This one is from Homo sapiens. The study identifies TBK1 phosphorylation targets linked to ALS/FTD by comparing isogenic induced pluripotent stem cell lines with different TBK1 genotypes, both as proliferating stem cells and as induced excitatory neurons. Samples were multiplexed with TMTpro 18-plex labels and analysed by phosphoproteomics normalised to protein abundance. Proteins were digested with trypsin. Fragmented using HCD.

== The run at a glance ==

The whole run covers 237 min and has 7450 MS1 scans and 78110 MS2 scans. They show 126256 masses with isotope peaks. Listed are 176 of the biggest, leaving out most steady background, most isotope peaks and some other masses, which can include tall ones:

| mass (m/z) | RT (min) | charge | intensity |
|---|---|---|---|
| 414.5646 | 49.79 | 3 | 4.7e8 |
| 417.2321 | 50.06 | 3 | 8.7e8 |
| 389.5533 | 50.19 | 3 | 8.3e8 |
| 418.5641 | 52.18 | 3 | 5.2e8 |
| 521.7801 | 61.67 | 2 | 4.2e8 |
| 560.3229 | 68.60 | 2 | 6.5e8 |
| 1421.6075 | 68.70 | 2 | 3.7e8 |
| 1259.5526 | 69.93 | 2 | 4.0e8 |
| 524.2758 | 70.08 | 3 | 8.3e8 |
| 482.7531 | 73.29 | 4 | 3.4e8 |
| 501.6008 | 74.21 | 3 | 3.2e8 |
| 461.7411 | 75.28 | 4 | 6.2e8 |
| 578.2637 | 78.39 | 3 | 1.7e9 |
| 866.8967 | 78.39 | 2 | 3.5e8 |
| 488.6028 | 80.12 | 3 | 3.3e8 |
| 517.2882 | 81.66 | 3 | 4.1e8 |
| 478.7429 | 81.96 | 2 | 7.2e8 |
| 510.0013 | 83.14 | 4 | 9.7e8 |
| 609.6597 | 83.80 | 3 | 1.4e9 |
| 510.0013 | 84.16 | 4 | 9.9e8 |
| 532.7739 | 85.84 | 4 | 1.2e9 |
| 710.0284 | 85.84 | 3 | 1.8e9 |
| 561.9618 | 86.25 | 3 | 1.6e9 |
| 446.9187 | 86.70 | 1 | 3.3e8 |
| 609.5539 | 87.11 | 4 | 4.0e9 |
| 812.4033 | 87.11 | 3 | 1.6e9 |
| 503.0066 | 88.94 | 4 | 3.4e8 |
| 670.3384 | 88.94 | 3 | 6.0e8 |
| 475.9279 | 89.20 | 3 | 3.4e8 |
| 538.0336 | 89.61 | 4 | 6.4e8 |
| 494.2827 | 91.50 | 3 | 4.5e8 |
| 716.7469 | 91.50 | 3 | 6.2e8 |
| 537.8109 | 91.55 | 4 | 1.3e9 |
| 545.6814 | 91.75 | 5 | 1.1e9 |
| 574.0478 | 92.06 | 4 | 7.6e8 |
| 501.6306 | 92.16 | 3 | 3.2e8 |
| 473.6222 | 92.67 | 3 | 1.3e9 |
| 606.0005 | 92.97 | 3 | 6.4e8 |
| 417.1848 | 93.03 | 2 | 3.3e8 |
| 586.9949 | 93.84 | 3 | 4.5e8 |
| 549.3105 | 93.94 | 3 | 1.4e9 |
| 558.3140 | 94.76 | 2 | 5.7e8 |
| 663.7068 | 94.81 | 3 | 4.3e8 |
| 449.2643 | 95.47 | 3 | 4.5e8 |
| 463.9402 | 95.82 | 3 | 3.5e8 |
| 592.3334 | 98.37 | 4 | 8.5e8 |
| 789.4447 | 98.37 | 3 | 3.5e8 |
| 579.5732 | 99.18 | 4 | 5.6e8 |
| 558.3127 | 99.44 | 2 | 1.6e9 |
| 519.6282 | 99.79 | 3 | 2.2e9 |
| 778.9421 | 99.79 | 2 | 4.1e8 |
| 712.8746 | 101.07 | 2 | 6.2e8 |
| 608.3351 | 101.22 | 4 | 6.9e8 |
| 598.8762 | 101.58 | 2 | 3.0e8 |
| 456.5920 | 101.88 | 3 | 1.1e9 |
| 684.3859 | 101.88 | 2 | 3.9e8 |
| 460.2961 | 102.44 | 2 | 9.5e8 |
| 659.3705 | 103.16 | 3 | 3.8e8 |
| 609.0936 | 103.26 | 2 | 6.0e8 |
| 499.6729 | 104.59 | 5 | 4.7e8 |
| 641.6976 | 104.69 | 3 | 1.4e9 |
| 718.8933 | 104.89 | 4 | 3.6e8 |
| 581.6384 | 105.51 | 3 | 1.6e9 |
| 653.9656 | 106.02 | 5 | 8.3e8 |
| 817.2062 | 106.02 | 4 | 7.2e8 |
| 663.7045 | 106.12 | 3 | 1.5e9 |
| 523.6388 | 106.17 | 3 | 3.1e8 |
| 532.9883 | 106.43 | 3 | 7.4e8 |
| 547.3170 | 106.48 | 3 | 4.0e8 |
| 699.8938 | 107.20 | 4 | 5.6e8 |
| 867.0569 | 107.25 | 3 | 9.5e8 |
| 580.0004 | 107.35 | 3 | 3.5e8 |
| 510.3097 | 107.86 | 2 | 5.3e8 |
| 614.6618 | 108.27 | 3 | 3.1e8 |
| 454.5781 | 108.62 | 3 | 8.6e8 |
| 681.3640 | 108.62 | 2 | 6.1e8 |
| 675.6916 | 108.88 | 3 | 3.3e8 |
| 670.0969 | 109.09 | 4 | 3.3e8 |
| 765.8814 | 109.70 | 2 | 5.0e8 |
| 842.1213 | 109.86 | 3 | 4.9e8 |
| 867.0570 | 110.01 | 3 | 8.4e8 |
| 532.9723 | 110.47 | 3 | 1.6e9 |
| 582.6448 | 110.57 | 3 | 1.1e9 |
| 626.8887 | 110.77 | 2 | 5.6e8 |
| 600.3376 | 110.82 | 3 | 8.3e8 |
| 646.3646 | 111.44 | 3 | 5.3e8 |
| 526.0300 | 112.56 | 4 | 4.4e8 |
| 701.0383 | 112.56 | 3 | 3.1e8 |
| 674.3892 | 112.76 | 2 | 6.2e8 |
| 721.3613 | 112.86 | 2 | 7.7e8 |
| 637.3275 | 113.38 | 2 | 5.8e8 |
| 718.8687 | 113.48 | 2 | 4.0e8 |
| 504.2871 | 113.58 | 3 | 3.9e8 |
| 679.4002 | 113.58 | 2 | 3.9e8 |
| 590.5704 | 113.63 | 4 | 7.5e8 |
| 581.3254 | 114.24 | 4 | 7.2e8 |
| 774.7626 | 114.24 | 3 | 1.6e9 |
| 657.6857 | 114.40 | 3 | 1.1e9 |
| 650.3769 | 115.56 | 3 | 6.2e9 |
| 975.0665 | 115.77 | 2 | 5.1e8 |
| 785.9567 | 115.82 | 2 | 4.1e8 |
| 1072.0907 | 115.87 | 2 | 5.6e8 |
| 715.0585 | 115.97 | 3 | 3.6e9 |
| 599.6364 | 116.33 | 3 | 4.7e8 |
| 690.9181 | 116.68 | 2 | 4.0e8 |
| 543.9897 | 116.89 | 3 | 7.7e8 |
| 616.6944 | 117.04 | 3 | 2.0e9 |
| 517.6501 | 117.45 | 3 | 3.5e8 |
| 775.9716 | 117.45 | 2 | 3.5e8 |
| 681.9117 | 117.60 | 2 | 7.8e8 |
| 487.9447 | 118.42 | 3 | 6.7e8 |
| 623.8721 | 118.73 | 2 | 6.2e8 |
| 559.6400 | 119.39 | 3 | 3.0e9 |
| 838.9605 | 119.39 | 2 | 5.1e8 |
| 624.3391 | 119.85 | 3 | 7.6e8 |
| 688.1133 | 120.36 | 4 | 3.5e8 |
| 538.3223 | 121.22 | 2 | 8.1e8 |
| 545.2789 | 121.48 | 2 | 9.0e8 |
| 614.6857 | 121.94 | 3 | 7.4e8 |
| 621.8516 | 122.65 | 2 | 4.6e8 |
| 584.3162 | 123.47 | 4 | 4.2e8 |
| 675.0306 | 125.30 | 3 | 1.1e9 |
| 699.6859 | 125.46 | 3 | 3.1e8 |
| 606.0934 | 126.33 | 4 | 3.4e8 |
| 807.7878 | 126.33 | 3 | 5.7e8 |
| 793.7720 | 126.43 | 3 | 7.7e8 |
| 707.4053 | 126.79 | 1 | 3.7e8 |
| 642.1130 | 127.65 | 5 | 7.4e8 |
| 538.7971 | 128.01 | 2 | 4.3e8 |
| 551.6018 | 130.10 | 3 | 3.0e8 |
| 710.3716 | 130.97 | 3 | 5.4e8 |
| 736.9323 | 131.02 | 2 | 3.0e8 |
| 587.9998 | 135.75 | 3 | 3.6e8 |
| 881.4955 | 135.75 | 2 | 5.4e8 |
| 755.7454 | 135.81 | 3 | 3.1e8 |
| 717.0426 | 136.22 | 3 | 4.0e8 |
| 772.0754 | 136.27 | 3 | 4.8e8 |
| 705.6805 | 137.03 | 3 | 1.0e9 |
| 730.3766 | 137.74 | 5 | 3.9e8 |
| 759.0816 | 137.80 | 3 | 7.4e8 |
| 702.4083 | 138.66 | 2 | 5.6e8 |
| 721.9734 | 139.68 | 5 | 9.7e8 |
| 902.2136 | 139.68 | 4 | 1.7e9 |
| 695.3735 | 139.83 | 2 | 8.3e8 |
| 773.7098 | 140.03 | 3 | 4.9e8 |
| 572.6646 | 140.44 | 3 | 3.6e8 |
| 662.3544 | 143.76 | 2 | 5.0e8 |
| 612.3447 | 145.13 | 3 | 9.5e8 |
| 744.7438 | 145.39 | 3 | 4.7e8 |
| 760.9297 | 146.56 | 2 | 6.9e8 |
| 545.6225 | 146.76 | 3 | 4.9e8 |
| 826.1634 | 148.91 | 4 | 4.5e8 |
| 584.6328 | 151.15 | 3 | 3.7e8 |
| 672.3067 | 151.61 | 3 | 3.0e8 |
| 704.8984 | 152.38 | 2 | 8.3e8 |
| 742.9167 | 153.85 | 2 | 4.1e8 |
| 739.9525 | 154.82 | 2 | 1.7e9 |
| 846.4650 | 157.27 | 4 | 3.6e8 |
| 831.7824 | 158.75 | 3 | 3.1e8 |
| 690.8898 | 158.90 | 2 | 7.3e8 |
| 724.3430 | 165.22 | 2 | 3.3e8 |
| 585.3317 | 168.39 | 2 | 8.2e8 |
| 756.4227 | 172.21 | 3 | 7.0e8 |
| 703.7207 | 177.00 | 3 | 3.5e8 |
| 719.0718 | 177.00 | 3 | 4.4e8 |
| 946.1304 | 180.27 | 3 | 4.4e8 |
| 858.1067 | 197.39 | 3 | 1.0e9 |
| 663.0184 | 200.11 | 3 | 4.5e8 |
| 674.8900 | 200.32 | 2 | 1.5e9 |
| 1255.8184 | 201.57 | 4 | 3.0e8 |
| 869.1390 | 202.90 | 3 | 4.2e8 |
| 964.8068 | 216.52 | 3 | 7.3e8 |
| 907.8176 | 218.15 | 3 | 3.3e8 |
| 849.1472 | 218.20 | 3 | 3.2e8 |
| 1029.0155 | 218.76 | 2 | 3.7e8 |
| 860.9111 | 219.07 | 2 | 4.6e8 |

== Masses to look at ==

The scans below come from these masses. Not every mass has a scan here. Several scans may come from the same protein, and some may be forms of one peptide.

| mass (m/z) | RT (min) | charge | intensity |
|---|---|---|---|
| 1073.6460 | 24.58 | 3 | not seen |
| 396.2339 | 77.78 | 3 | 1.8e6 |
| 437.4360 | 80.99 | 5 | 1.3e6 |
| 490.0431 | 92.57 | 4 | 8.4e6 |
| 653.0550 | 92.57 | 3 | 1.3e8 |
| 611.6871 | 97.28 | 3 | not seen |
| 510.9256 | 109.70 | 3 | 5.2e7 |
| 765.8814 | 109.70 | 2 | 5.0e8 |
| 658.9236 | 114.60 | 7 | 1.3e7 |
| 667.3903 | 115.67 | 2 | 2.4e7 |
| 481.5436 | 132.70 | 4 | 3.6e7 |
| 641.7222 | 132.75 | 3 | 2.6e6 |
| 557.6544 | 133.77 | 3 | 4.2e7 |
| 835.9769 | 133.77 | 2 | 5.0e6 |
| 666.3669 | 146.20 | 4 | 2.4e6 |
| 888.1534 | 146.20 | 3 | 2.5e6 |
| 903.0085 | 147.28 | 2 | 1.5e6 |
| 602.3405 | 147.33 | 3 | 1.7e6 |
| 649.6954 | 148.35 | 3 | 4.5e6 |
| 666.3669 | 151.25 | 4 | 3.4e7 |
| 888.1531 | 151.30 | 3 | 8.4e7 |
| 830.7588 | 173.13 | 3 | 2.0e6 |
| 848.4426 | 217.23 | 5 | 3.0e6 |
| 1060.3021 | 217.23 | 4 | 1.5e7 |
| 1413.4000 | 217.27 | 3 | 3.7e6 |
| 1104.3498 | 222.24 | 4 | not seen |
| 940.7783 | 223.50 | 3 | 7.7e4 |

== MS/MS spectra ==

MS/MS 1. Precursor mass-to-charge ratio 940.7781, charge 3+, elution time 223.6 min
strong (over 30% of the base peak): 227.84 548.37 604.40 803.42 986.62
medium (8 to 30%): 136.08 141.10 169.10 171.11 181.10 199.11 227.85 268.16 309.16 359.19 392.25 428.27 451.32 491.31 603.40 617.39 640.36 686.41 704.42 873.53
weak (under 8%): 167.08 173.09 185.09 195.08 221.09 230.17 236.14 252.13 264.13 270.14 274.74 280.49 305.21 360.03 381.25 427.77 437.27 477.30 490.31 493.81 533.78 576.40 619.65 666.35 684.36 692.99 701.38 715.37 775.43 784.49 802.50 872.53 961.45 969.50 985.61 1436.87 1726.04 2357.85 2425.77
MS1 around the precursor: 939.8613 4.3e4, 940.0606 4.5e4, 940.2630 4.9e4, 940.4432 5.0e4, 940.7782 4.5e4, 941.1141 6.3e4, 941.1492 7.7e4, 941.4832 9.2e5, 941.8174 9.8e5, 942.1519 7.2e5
Peak labels: none made
Top candidate: no confident match

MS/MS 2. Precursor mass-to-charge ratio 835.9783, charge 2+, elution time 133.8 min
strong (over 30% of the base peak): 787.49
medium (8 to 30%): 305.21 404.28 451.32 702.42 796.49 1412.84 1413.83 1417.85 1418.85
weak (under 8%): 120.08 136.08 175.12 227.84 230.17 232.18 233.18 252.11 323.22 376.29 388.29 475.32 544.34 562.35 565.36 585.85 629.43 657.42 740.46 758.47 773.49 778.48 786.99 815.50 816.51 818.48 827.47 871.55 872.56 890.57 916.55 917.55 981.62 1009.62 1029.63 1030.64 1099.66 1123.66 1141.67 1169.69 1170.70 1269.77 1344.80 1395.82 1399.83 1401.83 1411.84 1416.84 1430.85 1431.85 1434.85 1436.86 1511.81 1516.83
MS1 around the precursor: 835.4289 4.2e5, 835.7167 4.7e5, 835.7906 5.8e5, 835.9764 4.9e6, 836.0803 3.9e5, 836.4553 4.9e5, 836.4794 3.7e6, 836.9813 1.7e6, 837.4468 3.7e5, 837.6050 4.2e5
Peak labels: 305.21: tag ion, 376.29: a_1, 404.28: b_1, 451.32: y_1, 475.32: b_2, 544.34: b_3-98, 565.36: y_2, 657.42: b_4-98, 702.42: y_3, 758.47: b_5-98, 786.99: parent-98^2+, 815.50: y_4, 871.55: b_6-98, 916.55: y_5, 1029.63: y_6, 1169.69: y_8-98
Top candidate: [+304.2071]-VAS[+79.9663]LTLHNK[+304.2071]
ID confidence: secure
From: Ankycorbin (RAI14, Q9P0K7)

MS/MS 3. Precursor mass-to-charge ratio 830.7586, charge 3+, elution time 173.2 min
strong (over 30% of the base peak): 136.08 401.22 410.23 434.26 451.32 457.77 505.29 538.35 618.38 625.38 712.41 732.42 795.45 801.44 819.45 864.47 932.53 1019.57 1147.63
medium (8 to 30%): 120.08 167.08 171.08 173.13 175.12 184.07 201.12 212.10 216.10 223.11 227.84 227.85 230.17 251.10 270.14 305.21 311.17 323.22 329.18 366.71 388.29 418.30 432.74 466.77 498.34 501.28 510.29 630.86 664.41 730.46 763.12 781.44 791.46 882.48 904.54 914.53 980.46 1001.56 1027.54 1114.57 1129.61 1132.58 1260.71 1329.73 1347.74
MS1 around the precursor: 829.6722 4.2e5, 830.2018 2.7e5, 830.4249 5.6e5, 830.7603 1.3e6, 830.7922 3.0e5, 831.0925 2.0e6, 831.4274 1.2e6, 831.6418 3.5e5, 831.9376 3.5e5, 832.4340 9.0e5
Peak labels: 136.08: imm. Y, 173.13: int. SL-28, 201.12: int. SL, 216.10: int. SQ, 223.11: int. SY-28, 251.10: int. SY, 305.21: tag ion, 311.17: int. LSQ-18, 329.18: int. LSQ, 434.26: b_1, 451.32: y_1, 505.29: b_2, 538.35: y_2, 618.38: b_3, 625.38: y_3, 712.41: y_4, 732.42: b_4, 791.46: a_5, 795.45: y_5-98, 801.44: b_5-18, 819.45: b_5, 882.48: y_6-98, 904.54: a_6, 914.53: b_6-18, 932.53: b_6, 980.46: y_6, 1001.56: b_7-18, 1019.57: b_7, 1129.61: b_8-18, 1132.58: y_8-98, 1147.63: b_8, 1260.71: b_9, 1329.73: b_10-18, 1347.74: b_10
Top candidate: [+304.2071]-EALNSLSQLSYST[+79.9663]SSSK[+304.2071]
ID confidence: favoured
Lower-ranked matches: [+304.2071]-EALNSLSQLSYS[+79.9663]TSSSK[+304.2071], outside chance; [+304.2071]-EALNSLSQLSYSTS[+79.9663]SSK[+304.2071], outside chance
The doubt is over which residue is modified.
From: Ankycorbin (RAI14, Q9P0K7)

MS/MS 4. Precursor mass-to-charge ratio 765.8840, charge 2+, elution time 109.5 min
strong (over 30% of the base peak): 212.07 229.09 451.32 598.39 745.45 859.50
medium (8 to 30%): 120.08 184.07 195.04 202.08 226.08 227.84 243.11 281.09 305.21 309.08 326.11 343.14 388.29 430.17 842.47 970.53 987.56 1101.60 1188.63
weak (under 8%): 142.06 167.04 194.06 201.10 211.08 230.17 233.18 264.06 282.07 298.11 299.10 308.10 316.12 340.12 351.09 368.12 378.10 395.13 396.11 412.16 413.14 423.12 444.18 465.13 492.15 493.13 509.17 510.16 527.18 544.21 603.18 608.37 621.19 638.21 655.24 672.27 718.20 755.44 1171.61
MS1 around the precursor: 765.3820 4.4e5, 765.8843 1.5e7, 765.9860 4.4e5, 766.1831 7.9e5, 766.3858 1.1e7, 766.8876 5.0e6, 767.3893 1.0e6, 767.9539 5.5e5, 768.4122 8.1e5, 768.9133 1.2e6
Peak labels: 120.08: imm. F, 184.07: int. NS-18, 201.10: a_2, 202.08: int. NS, 211.08: b_2-18, 212.07: b_2-17, 229.09: b_2, 243.11: int. NQ, 298.11: int. NNS-18, 305.21: tag ion, 316.12: int. NNS, 326.11: b_3-17, 343.14: b_3, 412.16: b_4-18, 413.14: b_4-17, 430.17: b_4, 444.18: int. NSNQ, 451.32: y_1, 527.18: b_5-17, 544.21: b_5, 598.39: y_2, 655.24: b_6-17, 672.27: b_6, 745.45: y_3, 842.47: y_4-17, 859.50: y_4, 970.53: y_5-17, 987.56: y_5, 1101.60: y_6, 1171.61: y_7-17, 1188.63: y_7
Top candidate: NNNSNQNFFK[+304.2071]
ID confidence: secure
From: General vesicular transport factor p115 (USO1, O60763)

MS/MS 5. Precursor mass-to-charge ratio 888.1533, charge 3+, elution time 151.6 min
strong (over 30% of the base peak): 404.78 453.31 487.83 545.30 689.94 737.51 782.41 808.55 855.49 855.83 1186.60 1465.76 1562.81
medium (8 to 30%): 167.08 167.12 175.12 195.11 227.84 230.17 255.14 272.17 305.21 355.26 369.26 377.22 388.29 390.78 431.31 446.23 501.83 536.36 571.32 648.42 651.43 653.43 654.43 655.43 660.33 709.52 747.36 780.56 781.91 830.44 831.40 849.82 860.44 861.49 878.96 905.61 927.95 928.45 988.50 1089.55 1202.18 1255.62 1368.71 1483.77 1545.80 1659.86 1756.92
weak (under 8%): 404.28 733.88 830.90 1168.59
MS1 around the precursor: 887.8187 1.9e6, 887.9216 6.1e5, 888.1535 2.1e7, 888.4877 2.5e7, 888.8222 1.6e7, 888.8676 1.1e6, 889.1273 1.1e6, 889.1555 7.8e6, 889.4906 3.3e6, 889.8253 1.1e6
Peak labels: 167.12: int. PP-28, 175.12: y_1, 195.11: int. PP, 255.14: y_2-17, 272.17: y_2, 305.21: tag ion, 369.26: b_1^2+, 404.78: b_2^2+, 446.23: y_4, 453.31: b_3^2+, 501.83: b_4^2+, 545.30: y_5, 655.43: b_7^2+, 660.33: y_6, 689.94: b_8-98^2+, 709.52: a_1, 737.51: b_1, 747.36: y_7, 780.56: a_2, 781.91: y_15-98^2+, 782.41: y_15-98^2+ M+1, 808.55: b_2, 830.44: y_16-98^2+, 830.90: y_15^2+, 831.40: y_15^2+ M+1, 855.49: parent-98^3+, 855.83: parent-98^3+ M+1, 860.44: y_8, 878.96: y_17-98^2+, 905.61: b_3, 927.95: y_17^2+, 928.45: y_17^2+ M+1, 988.50: y_9, 1089.55: y_10, 1168.59: y_11-18, 1186.60: y_11, 1255.62: y_12-98, 1368.71: y_13-98, 1465.76: y_14-98, 1562.81: y_15-98, 1659.86: y_16-98, 1756.92: y_17-98
Top candidate: [+304.2071]-K[+304.2071]APPPPIS[+79.9663]PTQLSDVSSPR
ID confidence: secure
From: Ankycorbin (RAI14, Q9P0K7)

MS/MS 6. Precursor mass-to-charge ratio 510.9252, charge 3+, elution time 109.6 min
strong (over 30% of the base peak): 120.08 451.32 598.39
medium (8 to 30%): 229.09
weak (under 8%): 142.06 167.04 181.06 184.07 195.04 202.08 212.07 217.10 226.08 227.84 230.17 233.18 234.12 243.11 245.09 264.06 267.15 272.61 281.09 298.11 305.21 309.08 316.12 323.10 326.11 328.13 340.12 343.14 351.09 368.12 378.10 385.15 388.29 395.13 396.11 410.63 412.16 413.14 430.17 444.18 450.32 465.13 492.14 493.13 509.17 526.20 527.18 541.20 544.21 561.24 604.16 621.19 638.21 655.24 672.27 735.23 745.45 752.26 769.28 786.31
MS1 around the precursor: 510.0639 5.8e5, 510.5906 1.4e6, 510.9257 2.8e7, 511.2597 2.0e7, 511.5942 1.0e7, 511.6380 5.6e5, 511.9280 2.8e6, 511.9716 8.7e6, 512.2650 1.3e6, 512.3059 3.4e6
Same neutral mass as scan 4, in a different charge state and at about the same time. The peaks in common include scan 4's b_2, b_3, b_4, b_5, b_6, y_1, y_2 and y_3.
Peak labels: 120.08: imm. F, 184.07: int. NS-18, 202.08: int. NS, 212.07: b_2-17, 229.09: b_2, 243.11: int. NQ, 298.11: int. NNS-18, 305.21: tag ion, 316.12: int. NNS, 326.11: b_3-17, 343.14: b_3, 412.16: b_4-18, 413.14: b_4-17, 430.17: b_4, 444.18: int. NSNQ, 451.32: y_1, 526.20: b_5-18, 527.18: b_5-17, 544.21: b_5, 598.39: y_2, 655.24: b_6-17, 672.27: b_6, 745.45: y_3, 769.28: b_7-17, 786.31: b_7
Top candidate: NNNSNQNFFK[+304.2071]
ID confidence: secure
From: General vesicular transport factor p115 (USO1, O60763)

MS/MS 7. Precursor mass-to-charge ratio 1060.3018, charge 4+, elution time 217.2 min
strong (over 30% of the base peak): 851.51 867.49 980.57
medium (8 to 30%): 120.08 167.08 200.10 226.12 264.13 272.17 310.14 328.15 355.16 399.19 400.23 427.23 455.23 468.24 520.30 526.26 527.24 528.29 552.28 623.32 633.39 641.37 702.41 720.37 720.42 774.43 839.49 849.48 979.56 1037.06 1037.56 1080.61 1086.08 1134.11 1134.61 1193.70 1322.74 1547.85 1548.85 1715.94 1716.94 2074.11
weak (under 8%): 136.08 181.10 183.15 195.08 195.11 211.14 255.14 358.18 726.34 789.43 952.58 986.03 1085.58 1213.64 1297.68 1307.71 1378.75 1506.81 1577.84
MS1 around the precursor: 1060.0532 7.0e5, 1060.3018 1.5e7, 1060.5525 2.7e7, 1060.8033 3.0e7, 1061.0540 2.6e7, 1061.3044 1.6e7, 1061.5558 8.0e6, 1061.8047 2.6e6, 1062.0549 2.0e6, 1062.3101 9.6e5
Peak labels: 120.08: imm. F, 136.08: imm. Y, 183.15: int. LP-28, 195.11: int. PP, 200.10: int. AQ, 211.14: int. LP, 226.12: int. PQ, 255.14: y_2-17, 272.17: y_2, 310.14: int. PTE-18, 328.15: int. PTE, 355.16: int. PQE, 358.18: int. PPY, 399.19: int. PTEA, 400.23: y_3, 455.23: int. PPPY, 468.24: int. PQEL, 520.30: b_2, 526.26: int. PPYPA, 527.24: int. PTEAQ, 528.29: y_4, 552.28: int. PPPPY, 623.32: int. PPPYPA, 633.39: b_3, 641.37: y_5, 702.41: b_4-18, 720.42: b_4, 774.43: y_13^2+, 839.49: a_5, 849.48: b_5-18, 851.51: y_7, 867.49: b_5, 952.58: a_6, 979.56: y_8, 980.57: b_6, 1037.06: y_18^2+, 1037.56: y_18^2+ M+1, 1080.61: y_9, 1085.58: y_19^2+, 1086.08: y_19^2+ M+1, 1134.11: y_20^2+, 1134.61: y_20^2+ M+1, 1193.70: y_10, 1307.71: b_9, 1322.74: y_11, 1378.75: b_10, 1506.81: b_11, 1547.85: y_13, 1548.85: y_13 M+1, 1577.84: b_12, 1715.94: y_15, 1716.94: y_15 M+1
Top candidate: [+304.2071]-SQLSFLPTEAQAQVS[+79.9663]PPPPYPAPQELTQPLLQQPR
ID confidence: secure
From: CREB-regulated transcription coactivator 3 (CRTC3, Q6UUV7)

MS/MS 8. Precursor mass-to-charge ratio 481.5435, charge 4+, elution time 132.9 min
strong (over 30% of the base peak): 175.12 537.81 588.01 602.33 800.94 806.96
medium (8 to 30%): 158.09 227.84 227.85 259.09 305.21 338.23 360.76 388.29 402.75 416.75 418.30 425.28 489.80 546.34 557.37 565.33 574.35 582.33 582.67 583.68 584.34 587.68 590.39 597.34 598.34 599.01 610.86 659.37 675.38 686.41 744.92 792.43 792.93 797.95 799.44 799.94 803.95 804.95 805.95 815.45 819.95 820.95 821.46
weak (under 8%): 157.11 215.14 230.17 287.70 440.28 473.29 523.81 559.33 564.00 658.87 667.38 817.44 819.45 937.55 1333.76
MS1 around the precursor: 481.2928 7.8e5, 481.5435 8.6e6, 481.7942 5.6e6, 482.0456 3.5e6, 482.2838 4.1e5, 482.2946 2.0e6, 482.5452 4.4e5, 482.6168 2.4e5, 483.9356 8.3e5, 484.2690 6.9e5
Peak labels: 157.11: y_1-18, 158.09: y_1-17, 175.12: y_1, 287.70: b_2^2+, 305.21: tag ion, 360.76: y_3^2+, 416.75: b_4^2+, 418.30: b_1, 425.28: y_4^2+, 473.29: b_5^2+, 489.80: y_5^2+, 537.81: b_6^2+, 546.34: y_6^2+, 557.37: b_2-17, 583.68: b_9^3+, 590.39: y_2-17, 602.33: b_7^2+, 610.86: y_7^2+, 658.87: b_8^2+, 659.37: b_8^2+ M+1, 675.38: y_8^2+, 686.41: b_3-17, 744.92: y_9-17^2+, 815.45: b_4-17
Top candidate: [+304.2071]-LREEIEELK[+304.2071]R
ID confidence: secure
From: General vesicular transport factor p115 (USO1, O60763)

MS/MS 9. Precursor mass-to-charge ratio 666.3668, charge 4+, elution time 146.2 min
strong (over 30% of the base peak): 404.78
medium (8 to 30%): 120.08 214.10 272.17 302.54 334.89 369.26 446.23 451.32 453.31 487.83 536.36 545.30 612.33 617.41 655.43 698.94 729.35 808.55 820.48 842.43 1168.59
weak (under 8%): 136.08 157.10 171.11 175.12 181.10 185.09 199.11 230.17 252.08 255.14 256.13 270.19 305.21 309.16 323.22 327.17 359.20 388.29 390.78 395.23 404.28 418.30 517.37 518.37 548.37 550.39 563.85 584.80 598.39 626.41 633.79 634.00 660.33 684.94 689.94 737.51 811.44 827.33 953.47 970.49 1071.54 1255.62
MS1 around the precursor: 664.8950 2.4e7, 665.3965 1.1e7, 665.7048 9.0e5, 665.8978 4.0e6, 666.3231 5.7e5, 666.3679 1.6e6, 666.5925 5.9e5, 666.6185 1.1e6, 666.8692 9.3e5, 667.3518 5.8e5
The same neutral mass as scan 5, at another charge, but 5 min earlier. A modification may sit on another residue here, which would move the fragments between the two sites. The peaks in common include that scan's b_2^2+, b_3^2+, b_7^2+, y_1, y_2, y_4, y_5 and y_6.
Peak labels: 157.10: int. SP-28, 171.11: int. PT-28, 175.12: y_1, 181.10: int. PT-18, 185.09: int. SP, 199.11: int. PT, 255.14: y_2-17, 272.17: y_2, 305.21: tag ion, 309.16: int. PTQ-18, 327.17: int. PTQ, 359.20: y_3, 369.26: b_1^2+, 395.23: int. PPIS, 404.78: b_2^2+, 446.23: y_4, 453.31: b_3^2+, 545.30: y_5, 584.80: y_11-98^2+, 633.79: y_11^2+, 655.43: b_7^2+, 660.33: y_6, 689.94: b_8-18^2+, 698.94: b_8^2+, 729.35: y_7-98, 737.51: b_1, 808.55: b_2, 827.33: y_7, 842.43: y_8-98, 970.49: y_9-98, 1071.54: y_10-98, 1168.59: y_11-98, 1255.62: y_12-98
Top candidate: [+304.2071]-K[+304.2071]APPPPISPTQLS[+79.9663]DVSSPR
ID confidence: secure
From: Ankycorbin (RAI14, Q9P0K7)

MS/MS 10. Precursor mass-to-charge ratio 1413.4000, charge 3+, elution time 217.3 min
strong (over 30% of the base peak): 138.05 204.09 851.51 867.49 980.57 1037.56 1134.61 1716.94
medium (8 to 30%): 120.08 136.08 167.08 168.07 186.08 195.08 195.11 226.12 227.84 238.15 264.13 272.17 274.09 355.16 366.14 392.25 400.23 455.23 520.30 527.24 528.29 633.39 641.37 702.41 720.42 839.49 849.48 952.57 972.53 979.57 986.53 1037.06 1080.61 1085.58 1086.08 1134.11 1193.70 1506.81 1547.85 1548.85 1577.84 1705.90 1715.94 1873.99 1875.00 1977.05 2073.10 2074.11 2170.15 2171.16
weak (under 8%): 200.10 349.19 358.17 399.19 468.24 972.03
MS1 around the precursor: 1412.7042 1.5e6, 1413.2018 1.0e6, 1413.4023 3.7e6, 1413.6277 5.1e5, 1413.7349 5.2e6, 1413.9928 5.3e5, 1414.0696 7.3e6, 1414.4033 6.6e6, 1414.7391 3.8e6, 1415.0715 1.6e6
Same neutral mass as scan 7, at another charge and at about the same time. Recurring here: that scan's y_8, y_9, y_10, y_13, y_15, y_18^2+, y_19^2+ and y_20^2+.
Peak labels: 120.08: imm. F, 136.08: imm. Y, 195.11: int. PP, 200.10: int. AQ, 226.12: int. PQ, 272.17: y_2, 355.16: int. PQE, 358.17: int. PPY, 392.25: b_1, 399.19: int. PTEA, 400.23: y_3, 455.23: int. PPPY, 468.24: int. PQEL, 520.30: b_2, 527.24: int. PTEAQ, 528.29: y_4, 633.39: b_3, 641.37: y_5, 702.41: b_4-18, 720.42: b_4, 839.49: a_5, 849.48: b_5-18, 851.51: y_7, 867.49: b_5, 952.57: a_6, 979.57: y_8, 980.57: b_6, 1037.06: y_18^2+, 1037.56: y_18^2+ M+1, 1080.61: y_9, 1085.58: y_19^2+, 1086.08: y_19^2+ M+1, 1134.11: y_20^2+, 1134.61: y_20^2+ M+1, 1193.70: y_10, 1506.81: b_11, 1547.85: y_13, 1548.85: y_13 M+1, 1577.84: b_12, 1705.90: b_13, 1715.94: y_15, 1716.94: y_15 M+1, 1873.99: b_15-98, 1875.00: y_34-98^2+, 2073.10: y_18, 2074.11: y_18 M+1, 2170.15: y_19, 2171.16: y_19 M+1
Top candidate: [+304.2071]-SQLSFLPTEAQAQVS[+79.9663]PPPPYPAPQELTQPLLQQPR
ID confidence: secure
From: CREB-regulated transcription coactivator 3 (CRTC3, Q6UUV7)

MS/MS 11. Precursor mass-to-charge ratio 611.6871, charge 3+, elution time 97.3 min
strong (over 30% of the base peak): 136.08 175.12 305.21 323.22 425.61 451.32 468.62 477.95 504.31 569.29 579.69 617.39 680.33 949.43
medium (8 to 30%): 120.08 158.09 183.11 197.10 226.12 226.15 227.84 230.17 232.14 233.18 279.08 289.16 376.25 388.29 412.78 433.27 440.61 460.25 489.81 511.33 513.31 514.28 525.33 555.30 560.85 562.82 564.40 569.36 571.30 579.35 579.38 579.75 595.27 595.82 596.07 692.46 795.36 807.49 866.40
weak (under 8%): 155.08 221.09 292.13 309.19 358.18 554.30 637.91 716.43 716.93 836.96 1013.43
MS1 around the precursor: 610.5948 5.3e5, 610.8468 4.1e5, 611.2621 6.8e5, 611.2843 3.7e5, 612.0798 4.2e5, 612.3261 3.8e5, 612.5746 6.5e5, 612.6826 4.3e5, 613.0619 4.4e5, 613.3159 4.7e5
Peak labels: 305.21: tag ion, 433.27: b_1, 451.32: y_1, 504.31: b_2, 564.40: y_2, 571.30: b_8^2+, 617.39: b_3, 692.46: y_3, 807.49: y_4
Top candidate: [+304.2071]-QALHSGQN[+0.9840]QLK[+304.2071]
ID confidence: probable
From: Delta-1-pyrroline-5-carboxylate synthase (ALDH18A1, P54886)

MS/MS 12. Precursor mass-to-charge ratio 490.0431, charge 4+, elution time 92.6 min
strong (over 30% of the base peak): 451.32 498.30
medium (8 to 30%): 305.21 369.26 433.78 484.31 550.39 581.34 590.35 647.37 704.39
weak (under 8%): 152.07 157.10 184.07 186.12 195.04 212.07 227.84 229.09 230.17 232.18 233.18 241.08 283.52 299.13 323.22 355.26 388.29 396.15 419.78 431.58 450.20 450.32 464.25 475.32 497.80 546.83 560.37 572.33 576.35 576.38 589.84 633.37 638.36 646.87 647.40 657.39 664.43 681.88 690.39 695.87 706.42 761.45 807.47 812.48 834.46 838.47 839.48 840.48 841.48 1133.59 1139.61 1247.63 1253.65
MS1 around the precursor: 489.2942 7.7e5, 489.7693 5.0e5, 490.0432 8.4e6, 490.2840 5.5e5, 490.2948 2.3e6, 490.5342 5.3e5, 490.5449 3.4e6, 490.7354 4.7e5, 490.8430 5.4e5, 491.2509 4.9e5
Peak labels: 229.09: int. NN, 299.13: int. PSN, 305.21: tag ion, 369.26: b_1^2+, 433.78: b_2^2+, 451.32: y_1, 498.30: b_3^2+, 546.83: b_4^2+, 550.39: y_2, 581.34: b_5-18^2+, 590.35: b_5^2+, 638.36: b_6-18^2+, 647.37: b_6^2+, 647.40: y_3-17, 664.43: y_3, 695.87: b_7-17^2+, 704.39: b_7^2+, 761.45: y_4-17
Top candidate: [+304.2071]-K[+304.2071]EEPSNNVK[+304.2071]
ID confidence: secure
From: Importin subunit beta-1 (KPNB1, Q14974)

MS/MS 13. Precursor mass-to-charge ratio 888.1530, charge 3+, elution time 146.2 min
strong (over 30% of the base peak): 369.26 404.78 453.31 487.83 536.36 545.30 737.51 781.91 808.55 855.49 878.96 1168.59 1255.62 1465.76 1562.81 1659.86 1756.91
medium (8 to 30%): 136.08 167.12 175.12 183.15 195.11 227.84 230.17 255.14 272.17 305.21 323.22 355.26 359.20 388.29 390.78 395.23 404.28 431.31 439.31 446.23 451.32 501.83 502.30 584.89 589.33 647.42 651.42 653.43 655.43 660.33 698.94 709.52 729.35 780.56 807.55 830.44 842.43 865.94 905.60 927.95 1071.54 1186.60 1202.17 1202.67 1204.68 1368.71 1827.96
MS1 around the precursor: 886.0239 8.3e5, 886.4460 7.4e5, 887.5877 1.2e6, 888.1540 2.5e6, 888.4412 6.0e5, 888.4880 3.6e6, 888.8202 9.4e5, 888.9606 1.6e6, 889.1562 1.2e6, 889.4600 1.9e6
The same precursor as scan 5, but 5 min earlier. A modification may sit on another residue here, which would move the fragments between the two sites. The peaks in common include that scan's b_4^2+, b_7^2+, y_1, y_2, y_4, y_5, y_6 and y_17^2+.
Peak labels: 167.12: int. PP-28, 175.12: y_1, 195.11: int. PP, 255.14: y_2-17, 272.17: y_2, 305.21: tag ion, 359.20: y_3, 369.26: b_1^2+, 395.23: int. PPIS, 404.78: b_2^2+, 446.23: y_4, 453.31: b_3^2+, 501.83: b_4^2+, 502.30: int. PPPPI, 545.30: y_5, 589.33: int. PPPPIS, 655.43: b_7^2+, 660.33: y_6, 698.94: b_8^2+, 709.52: a_1, 729.35: y_7-98, 737.51: b_1, 780.56: a_2, 781.91: y_15-98^2+, 808.55: b_2, 830.44: y_16-98^2+, 842.43: y_8-98, 855.49: parent-98^3+, 878.96: y_17-98^2+, 905.60: b_3, 927.95: y_17^2+, 1071.54: y_10-98, 1168.59: y_11-98, 1255.62: y_12-98, 1368.71: y_13-98, 1465.76: y_14-98, 1562.81: y_15-98, 1659.86: y_16-98, 1756.91: y_17-98, 1827.96: y_18-98
Top candidate: [+304.2071]-K[+304.2071]APPPPISPTQLS[+79.9663]DVSSPR
ID confidence: secure
From: Ankycorbin (RAI14, Q9P0K7)

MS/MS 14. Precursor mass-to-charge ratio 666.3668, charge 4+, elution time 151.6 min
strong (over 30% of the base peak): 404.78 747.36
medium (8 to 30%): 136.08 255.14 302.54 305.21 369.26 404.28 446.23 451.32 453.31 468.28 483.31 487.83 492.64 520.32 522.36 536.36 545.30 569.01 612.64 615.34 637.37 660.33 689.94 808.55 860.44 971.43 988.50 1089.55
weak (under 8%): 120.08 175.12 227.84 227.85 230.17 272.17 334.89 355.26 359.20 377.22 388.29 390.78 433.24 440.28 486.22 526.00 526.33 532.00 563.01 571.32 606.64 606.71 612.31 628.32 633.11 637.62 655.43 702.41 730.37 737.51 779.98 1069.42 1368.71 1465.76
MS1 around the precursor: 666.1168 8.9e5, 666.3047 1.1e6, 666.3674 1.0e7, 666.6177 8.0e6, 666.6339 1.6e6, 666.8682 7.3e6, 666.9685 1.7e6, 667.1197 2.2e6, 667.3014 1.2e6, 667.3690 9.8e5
The same precursor as scan 9, but 5 min later. A modification may sit on another residue here, which would move the fragments between the two sites. The peaks in common include scan 9's b_3^2+, b_7^2+, y_1, y_2, y_3, y_4, y_5 and y_6.
Peak labels: 175.12: y_1, 255.14: y_2-17, 272.17: y_2, 305.21: tag ion, 359.20: y_3, 369.26: b_1^2+, 404.78: b_2^2+, 446.23: y_4, 453.31: b_3^2+, 545.30: y_5, 628.32: y_12-98^2+, 655.43: b_7^2+, 660.33: y_6, 689.94: b_8-98^2+, 737.51: b_1, 747.36: y_7, 808.55: b_2, 860.44: y_8, 988.50: y_9, 1089.55: y_10, 1368.71: y_13-98, 1465.76: y_14-98
Top candidate: [+304.2071]-K[+304.2071]APPPPIS[+79.9663]PTQLSDVSSPR
ID confidence: secure
From: Ankycorbin (RAI14, Q9P0K7)

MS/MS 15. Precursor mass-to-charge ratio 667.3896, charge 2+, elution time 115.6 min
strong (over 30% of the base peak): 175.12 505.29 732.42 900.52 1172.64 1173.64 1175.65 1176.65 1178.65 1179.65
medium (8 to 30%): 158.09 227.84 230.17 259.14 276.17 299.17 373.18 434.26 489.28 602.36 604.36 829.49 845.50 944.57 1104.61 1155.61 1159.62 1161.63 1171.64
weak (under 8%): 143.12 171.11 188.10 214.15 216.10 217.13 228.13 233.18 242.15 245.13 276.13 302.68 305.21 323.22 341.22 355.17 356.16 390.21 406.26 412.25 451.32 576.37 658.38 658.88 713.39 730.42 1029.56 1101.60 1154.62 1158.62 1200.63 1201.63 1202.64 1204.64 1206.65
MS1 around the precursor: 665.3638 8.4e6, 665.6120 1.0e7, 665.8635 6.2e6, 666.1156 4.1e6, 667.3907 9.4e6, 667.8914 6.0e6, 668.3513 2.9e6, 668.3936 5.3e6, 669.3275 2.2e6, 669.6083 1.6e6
Peak labels: 158.09: y_1-17, 175.12: y_1, 259.14: y_2-17, 276.17: y_2, 299.17: int. AVQ, 305.21: tag ion, 341.22: int. VQL, 373.18: y_3-17, 390.21: y_3, 406.26: a_1, 412.25: int. AVQL, 434.26: b_1, 489.28: y_4, 505.29: b_2, 576.37: a_3, 602.36: y_5, 604.36: b_3, 658.38: parent-18^2+, 658.88: parent-17^2+, 713.39: y_6-17, 730.42: y_6, 732.42: b_4, 829.49: y_7, 845.50: b_5, 900.52: y_8, 944.57: b_6
Top candidate: [+304.2071]-EAVQLVNTR
ID confidence: secure
From: Delta-1-pyrroline-5-carboxylate synthase (ALDH18A1, P54886)

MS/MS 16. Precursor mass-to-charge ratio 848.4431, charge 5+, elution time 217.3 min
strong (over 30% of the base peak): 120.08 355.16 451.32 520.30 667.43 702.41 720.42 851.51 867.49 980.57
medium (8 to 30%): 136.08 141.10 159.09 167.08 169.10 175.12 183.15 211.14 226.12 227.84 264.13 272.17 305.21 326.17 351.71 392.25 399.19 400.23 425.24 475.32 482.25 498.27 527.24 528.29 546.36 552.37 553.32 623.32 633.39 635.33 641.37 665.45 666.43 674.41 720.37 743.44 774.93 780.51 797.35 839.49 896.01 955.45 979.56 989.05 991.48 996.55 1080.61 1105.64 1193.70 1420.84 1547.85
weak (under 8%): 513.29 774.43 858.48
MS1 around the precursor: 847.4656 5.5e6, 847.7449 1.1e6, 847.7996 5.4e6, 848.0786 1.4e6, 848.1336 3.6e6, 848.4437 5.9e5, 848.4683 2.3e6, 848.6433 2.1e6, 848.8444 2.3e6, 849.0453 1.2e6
Peak labels: 120.08: imm. F, 136.08: imm. Y, 141.10: int. PA-28, 169.10: int. PA, 175.12: y_1, 183.15: int. LP-28, 211.14: int. LP, 226.12: int. PQ, 272.17: y_2, 305.21: tag ion, 355.16: int. PQE, 392.25: b_1, 399.19: int. PTEA, 400.23: y_3, 520.30: b_2, 527.24: int. PTEAQ, 528.29: y_4, 623.32: int. PPPYPA, 633.39: b_3, 641.37: y_5, 702.41: b_4-18, 720.42: b_4, 774.43: y_13^2+, 774.93: y_13^2+ M+1, 839.49: a_5, 851.51: y_7, 858.48: y_15^2+, 867.49: b_5, 979.56: y_8, 980.57: b_6, 1080.61: y_9, 1193.70: y_10, 1547.85: y_13
Top candidate: [+304.2071]-SQLSFLPTEAQAQVS[+79.9663]PPPPYPAPQELTQPLLQQPR
ID confidence: uncertain
Lower-ranked matches: [+304.2071]-SQLSFLPTEAQAQVSPPPPY[+79.9663]PAPQELTQPLLQQPR, uncertain; [+304.2071]-SQLSFLPT[+79.9663]EAQAQVSPPPPYPAPQELTQPLLQQPR, outside chance
The doubt is over which residue is modified.
From: CREB-regulated transcription coactivator 3 (CRTC3, Q6UUV7)

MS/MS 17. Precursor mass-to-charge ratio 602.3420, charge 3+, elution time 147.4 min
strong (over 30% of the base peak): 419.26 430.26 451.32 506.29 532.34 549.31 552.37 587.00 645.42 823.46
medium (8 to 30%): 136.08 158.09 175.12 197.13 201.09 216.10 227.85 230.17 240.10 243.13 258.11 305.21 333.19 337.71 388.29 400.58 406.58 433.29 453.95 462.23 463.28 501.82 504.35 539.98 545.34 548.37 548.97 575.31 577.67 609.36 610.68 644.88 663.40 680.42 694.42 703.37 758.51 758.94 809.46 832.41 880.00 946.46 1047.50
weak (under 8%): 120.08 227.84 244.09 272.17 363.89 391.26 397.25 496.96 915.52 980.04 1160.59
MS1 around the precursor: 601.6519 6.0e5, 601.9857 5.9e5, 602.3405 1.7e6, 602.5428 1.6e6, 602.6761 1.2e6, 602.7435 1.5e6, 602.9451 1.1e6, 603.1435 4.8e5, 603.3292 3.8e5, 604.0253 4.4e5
Peak labels: 158.09: y_1-17, 175.12: y_1, 305.21: tag ion, 333.19: y_3, 391.26: a_1, 419.26: b_1, 462.23: y_4, 504.35: a_2, 532.34: b_2, 575.31: y_5, 645.42: b_3, 703.37: y_6, 758.51: b_4, 832.41: y_7, 946.46: y_8, 1047.50: y_9, 1160.59: y_10
Top candidate: [+304.2071]-NILLTNEQLESAR
ID confidence: secure
From: Sideroflexin-1 (SFXN1, Q9H9B4)

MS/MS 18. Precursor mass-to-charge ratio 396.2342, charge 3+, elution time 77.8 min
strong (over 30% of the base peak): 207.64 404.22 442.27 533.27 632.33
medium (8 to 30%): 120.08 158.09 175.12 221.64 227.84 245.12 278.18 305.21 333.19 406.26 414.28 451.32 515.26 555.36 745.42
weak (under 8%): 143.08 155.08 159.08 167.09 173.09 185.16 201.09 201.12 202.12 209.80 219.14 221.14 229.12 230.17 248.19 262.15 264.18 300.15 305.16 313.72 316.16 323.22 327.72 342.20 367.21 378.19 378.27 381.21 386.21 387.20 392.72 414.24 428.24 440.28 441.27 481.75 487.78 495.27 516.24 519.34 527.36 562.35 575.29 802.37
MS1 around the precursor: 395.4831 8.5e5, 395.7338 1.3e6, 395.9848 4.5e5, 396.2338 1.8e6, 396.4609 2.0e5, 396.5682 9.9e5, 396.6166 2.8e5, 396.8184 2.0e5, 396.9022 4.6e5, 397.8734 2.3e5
Peak labels: 143.08: int. AA, 158.09: y_1-17, 159.08: int. AS, 173.09: int. EA-28, 175.12: y_1, 201.09: int. EA, 201.12: int. VE-28, 221.64: b_1^2+, 229.12: int. VE, 245.12: y_2-17, 262.15: y_2, 278.18: b_2^2+, 300.15: int. VEA, 305.21: tag ion, 316.16: y_3-17, 327.72: b_3^2+, 333.19: y_3, 342.20: int. LVE, 386.21: y_4-18, 387.20: y_4-17, 404.22: y_4, 414.28: a_1, 442.27: b_1, 515.26: y_5-18, 516.24: y_5-17, 527.36: a_2, 533.27: y_5, 555.36: b_2, 632.33: y_6, 745.42: y_7
Top candidate: [+304.2071]-HLVEAASR
ID confidence: secure
From: Sec1 family domain-containing protein 2 (SCFD2, Q8WU76)

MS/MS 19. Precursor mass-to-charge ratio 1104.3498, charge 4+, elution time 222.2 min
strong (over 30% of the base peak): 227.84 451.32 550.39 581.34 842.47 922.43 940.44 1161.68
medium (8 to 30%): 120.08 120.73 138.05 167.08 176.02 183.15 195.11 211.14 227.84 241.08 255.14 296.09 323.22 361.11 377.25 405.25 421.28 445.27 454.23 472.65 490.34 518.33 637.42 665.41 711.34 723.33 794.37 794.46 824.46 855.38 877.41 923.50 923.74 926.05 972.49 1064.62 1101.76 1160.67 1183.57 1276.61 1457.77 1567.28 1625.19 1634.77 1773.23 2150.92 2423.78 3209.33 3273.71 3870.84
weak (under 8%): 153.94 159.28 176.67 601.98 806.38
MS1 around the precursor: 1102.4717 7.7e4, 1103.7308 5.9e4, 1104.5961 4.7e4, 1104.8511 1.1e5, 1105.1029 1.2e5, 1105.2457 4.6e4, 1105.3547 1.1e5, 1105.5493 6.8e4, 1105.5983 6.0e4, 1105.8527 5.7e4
Peak labels: none made
Top candidate: unidentified

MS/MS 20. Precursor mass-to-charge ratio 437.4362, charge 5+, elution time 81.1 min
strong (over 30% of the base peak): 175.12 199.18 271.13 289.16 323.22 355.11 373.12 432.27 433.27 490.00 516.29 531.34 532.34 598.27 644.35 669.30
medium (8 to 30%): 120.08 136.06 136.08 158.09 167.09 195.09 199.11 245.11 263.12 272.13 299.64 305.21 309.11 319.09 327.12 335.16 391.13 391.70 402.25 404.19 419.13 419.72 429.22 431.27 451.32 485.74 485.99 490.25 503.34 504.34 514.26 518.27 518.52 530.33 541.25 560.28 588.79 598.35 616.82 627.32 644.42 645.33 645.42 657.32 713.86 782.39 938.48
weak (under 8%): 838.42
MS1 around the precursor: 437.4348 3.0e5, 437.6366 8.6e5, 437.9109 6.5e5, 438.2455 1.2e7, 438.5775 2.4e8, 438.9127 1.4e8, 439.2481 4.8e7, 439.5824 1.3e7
Peak labels: 158.09: y_1-17, 175.12: y_1, 305.21: tag ion, 402.25: y_3, 419.72: y_7^2+, 516.29: y_4, 627.32: y_5-17, 644.35: y_5, 838.42: y_7
Top candidate: [+304.2071]-LLETTDRPDGHQNNLR
ID confidence: probable
From: Importin subunit beta-1 (KPNB1, Q14974)

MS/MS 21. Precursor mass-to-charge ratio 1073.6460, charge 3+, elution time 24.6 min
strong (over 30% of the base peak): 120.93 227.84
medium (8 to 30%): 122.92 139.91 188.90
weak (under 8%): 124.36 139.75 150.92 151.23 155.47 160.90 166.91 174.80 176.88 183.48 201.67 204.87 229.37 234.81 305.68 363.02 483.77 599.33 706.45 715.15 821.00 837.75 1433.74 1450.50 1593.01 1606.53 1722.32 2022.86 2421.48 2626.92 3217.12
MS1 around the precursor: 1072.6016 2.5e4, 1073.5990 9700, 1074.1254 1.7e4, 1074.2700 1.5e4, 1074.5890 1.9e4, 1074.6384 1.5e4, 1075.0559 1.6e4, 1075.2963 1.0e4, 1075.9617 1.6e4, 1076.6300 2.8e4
Peak labels: none made
Top candidate: none found

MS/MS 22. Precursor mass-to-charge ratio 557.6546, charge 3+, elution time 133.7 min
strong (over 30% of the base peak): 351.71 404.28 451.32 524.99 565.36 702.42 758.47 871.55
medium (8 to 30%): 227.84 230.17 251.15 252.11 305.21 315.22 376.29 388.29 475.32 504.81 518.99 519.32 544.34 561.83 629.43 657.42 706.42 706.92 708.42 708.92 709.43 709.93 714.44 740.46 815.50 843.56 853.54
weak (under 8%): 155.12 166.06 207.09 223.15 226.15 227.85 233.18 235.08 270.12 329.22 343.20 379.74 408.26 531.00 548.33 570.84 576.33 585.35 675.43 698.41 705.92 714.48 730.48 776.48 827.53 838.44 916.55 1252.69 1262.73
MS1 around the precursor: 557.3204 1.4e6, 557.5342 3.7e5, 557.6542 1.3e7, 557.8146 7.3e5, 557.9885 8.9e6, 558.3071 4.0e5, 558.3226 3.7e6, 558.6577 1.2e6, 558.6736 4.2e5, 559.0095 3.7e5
The same neutral mass as scan 2, at another charge and at about the same time. The peaks in common include that scan's b_1, b_2, y_1, y_2, y_3, y_4 and y_5.
Peak labels: 223.15: int. LH-28, 251.15: int. LH, 252.11: int. HN, 305.21: tag ion, 343.20: y_3-17^2+, 351.71: y_3^2+, 376.29: a_1, 404.28: b_1, 408.26: y_4^2+, 451.32: y_1, 475.32: b_2, 504.81: b_7-98^2+, 524.99: parent-98^3+, 544.34: b_3-98, 548.33: y_2-17, 561.83: b_8-98^2+, 565.36: y_2, 585.35: y_8-98^2+, 657.42: b_4-98, 702.42: y_3, 758.47: b_5-98, 815.50: y_4, 838.44: b_5-18, 871.55: b_6-98, 916.55: y_5
Top candidate: [+304.2071]-VAS[+79.9663]LTLHNK[+304.2071]
ID confidence: secure
From: Ankycorbin (RAI14, Q9P0K7)

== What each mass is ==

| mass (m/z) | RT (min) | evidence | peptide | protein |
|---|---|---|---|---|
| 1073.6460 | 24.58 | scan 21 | unknown | - |
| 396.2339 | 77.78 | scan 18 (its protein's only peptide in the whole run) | [+304.2071]-HLVEAASR | SCFD2 (rests on one peptide) |
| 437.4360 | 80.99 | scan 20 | [+304.2071]-LLETTDRPDGHQNNLR | KPNB1 |
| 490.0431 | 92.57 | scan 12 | [+304.2071]-K[+304.2071]EEPSNNVK[+304.2071] | KPNB1 |
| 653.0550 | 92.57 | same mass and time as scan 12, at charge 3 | [+304.2071]-K[+304.2071]EEPSNNVK[+304.2071] | KPNB1 |
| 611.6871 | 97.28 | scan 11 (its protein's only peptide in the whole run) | [+304.2071]-QALHSGQN[+0.9840]QLK[+304.2071] | ALDH18A1 (rests on one peptide) |
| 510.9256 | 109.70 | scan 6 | NNNSNQNFFK[+304.2071] | USO1 |
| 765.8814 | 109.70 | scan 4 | NNNSNQNFFK[+304.2071] | USO1 |
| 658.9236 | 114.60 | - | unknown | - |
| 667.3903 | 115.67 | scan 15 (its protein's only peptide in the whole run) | [+304.2071]-EAVQLVNTR | ALDH18A1 (rests on one peptide) |
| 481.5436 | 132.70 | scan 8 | [+304.2071]-LREEIEELK[+304.2071]R | USO1 |
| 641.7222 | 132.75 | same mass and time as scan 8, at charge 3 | [+304.2071]-LREEIEELK[+304.2071]R | USO1 |
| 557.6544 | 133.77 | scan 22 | [+304.2071]-VAS[+79.9663]LTLHNK[+304.2071] | RAI14 |
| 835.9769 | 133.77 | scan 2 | [+304.2071]-VAS[+79.9663]LTLHNK[+304.2071] | RAI14 |
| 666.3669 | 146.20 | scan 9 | [+304.2071]-K[+304.2071]APPPPISPTQLS[+79.9663]DVSSPR | RAI14 |
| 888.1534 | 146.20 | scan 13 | [+304.2071]-K[+304.2071]APPPPISPTQLS[+79.9663]DVSSPR | RAI14 |
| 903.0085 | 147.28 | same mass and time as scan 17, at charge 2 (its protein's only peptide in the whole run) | [+304.2071]-NILLTNEQLESAR | SFXN1 (rests on one peptide) |
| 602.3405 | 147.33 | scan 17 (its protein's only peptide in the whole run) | [+304.2071]-NILLTNEQLESAR | SFXN1 (rests on one peptide) |
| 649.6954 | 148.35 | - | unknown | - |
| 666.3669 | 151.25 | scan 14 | [+304.2071]-K[+304.2071]APPPPIS[+79.9663]PTQLSDVSSPR | RAI14 |
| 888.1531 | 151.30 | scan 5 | [+304.2071]-K[+304.2071]APPPPIS[+79.9663]PTQLSDVSSPR | RAI14 |
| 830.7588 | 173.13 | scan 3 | [+304.2071]-EALNSLSQLSYST[+79.9663]SSSK[+304.2071] (site uncertain) | RAI14 |
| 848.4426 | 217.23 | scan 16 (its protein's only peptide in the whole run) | [+304.2071]-SQLSFLPTEAQAQVS[+79.9663]PPPPYPAPQELTQPLLQQPR (site uncertain) | CRTC3 (rests on one peptide) |
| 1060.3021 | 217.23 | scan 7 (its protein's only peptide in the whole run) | [+304.2071]-SQLSFLPTEAQAQVS[+79.9663]PPPPYPAPQELTQPLLQQPR | CRTC3 (rests on one peptide) |
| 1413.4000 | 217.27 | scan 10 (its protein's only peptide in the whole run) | [+304.2071]-SQLSFLPTEAQAQVS[+79.9663]PPPPYPAPQELTQPLLQQPR | CRTC3 (rests on one peptide) |
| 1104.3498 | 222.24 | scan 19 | unknown | - |
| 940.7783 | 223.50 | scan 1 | unknown | - |

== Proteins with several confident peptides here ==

- Scans 2, 3, 5, 9, 13, 14 and 22: 3 peptides of Ankycorbin (RAI14, Q9P0K7). These scans cover residues 274-292, 356-364 and 896-912 of its 980 residues.
- Scans 4, 6 and 8: 2 peptides of General vesicular transport factor p115 (USO1, O60763). These scans cover residues 242-251 and 735-744 of its 962 residues.
- Scans 11 and 15: 2 peptides of Delta-1-pyrroline-5-carboxylate synthase (ALDH18A1, P54886). These scans cover residues 139-149 and 531-539 of its 795 residues.
- Scans 12 and 20: 2 peptides of Importin subunit beta-1 (KPNB1, Q14974). These scans cover residues 183-191 and 510-525 of its 876 residues.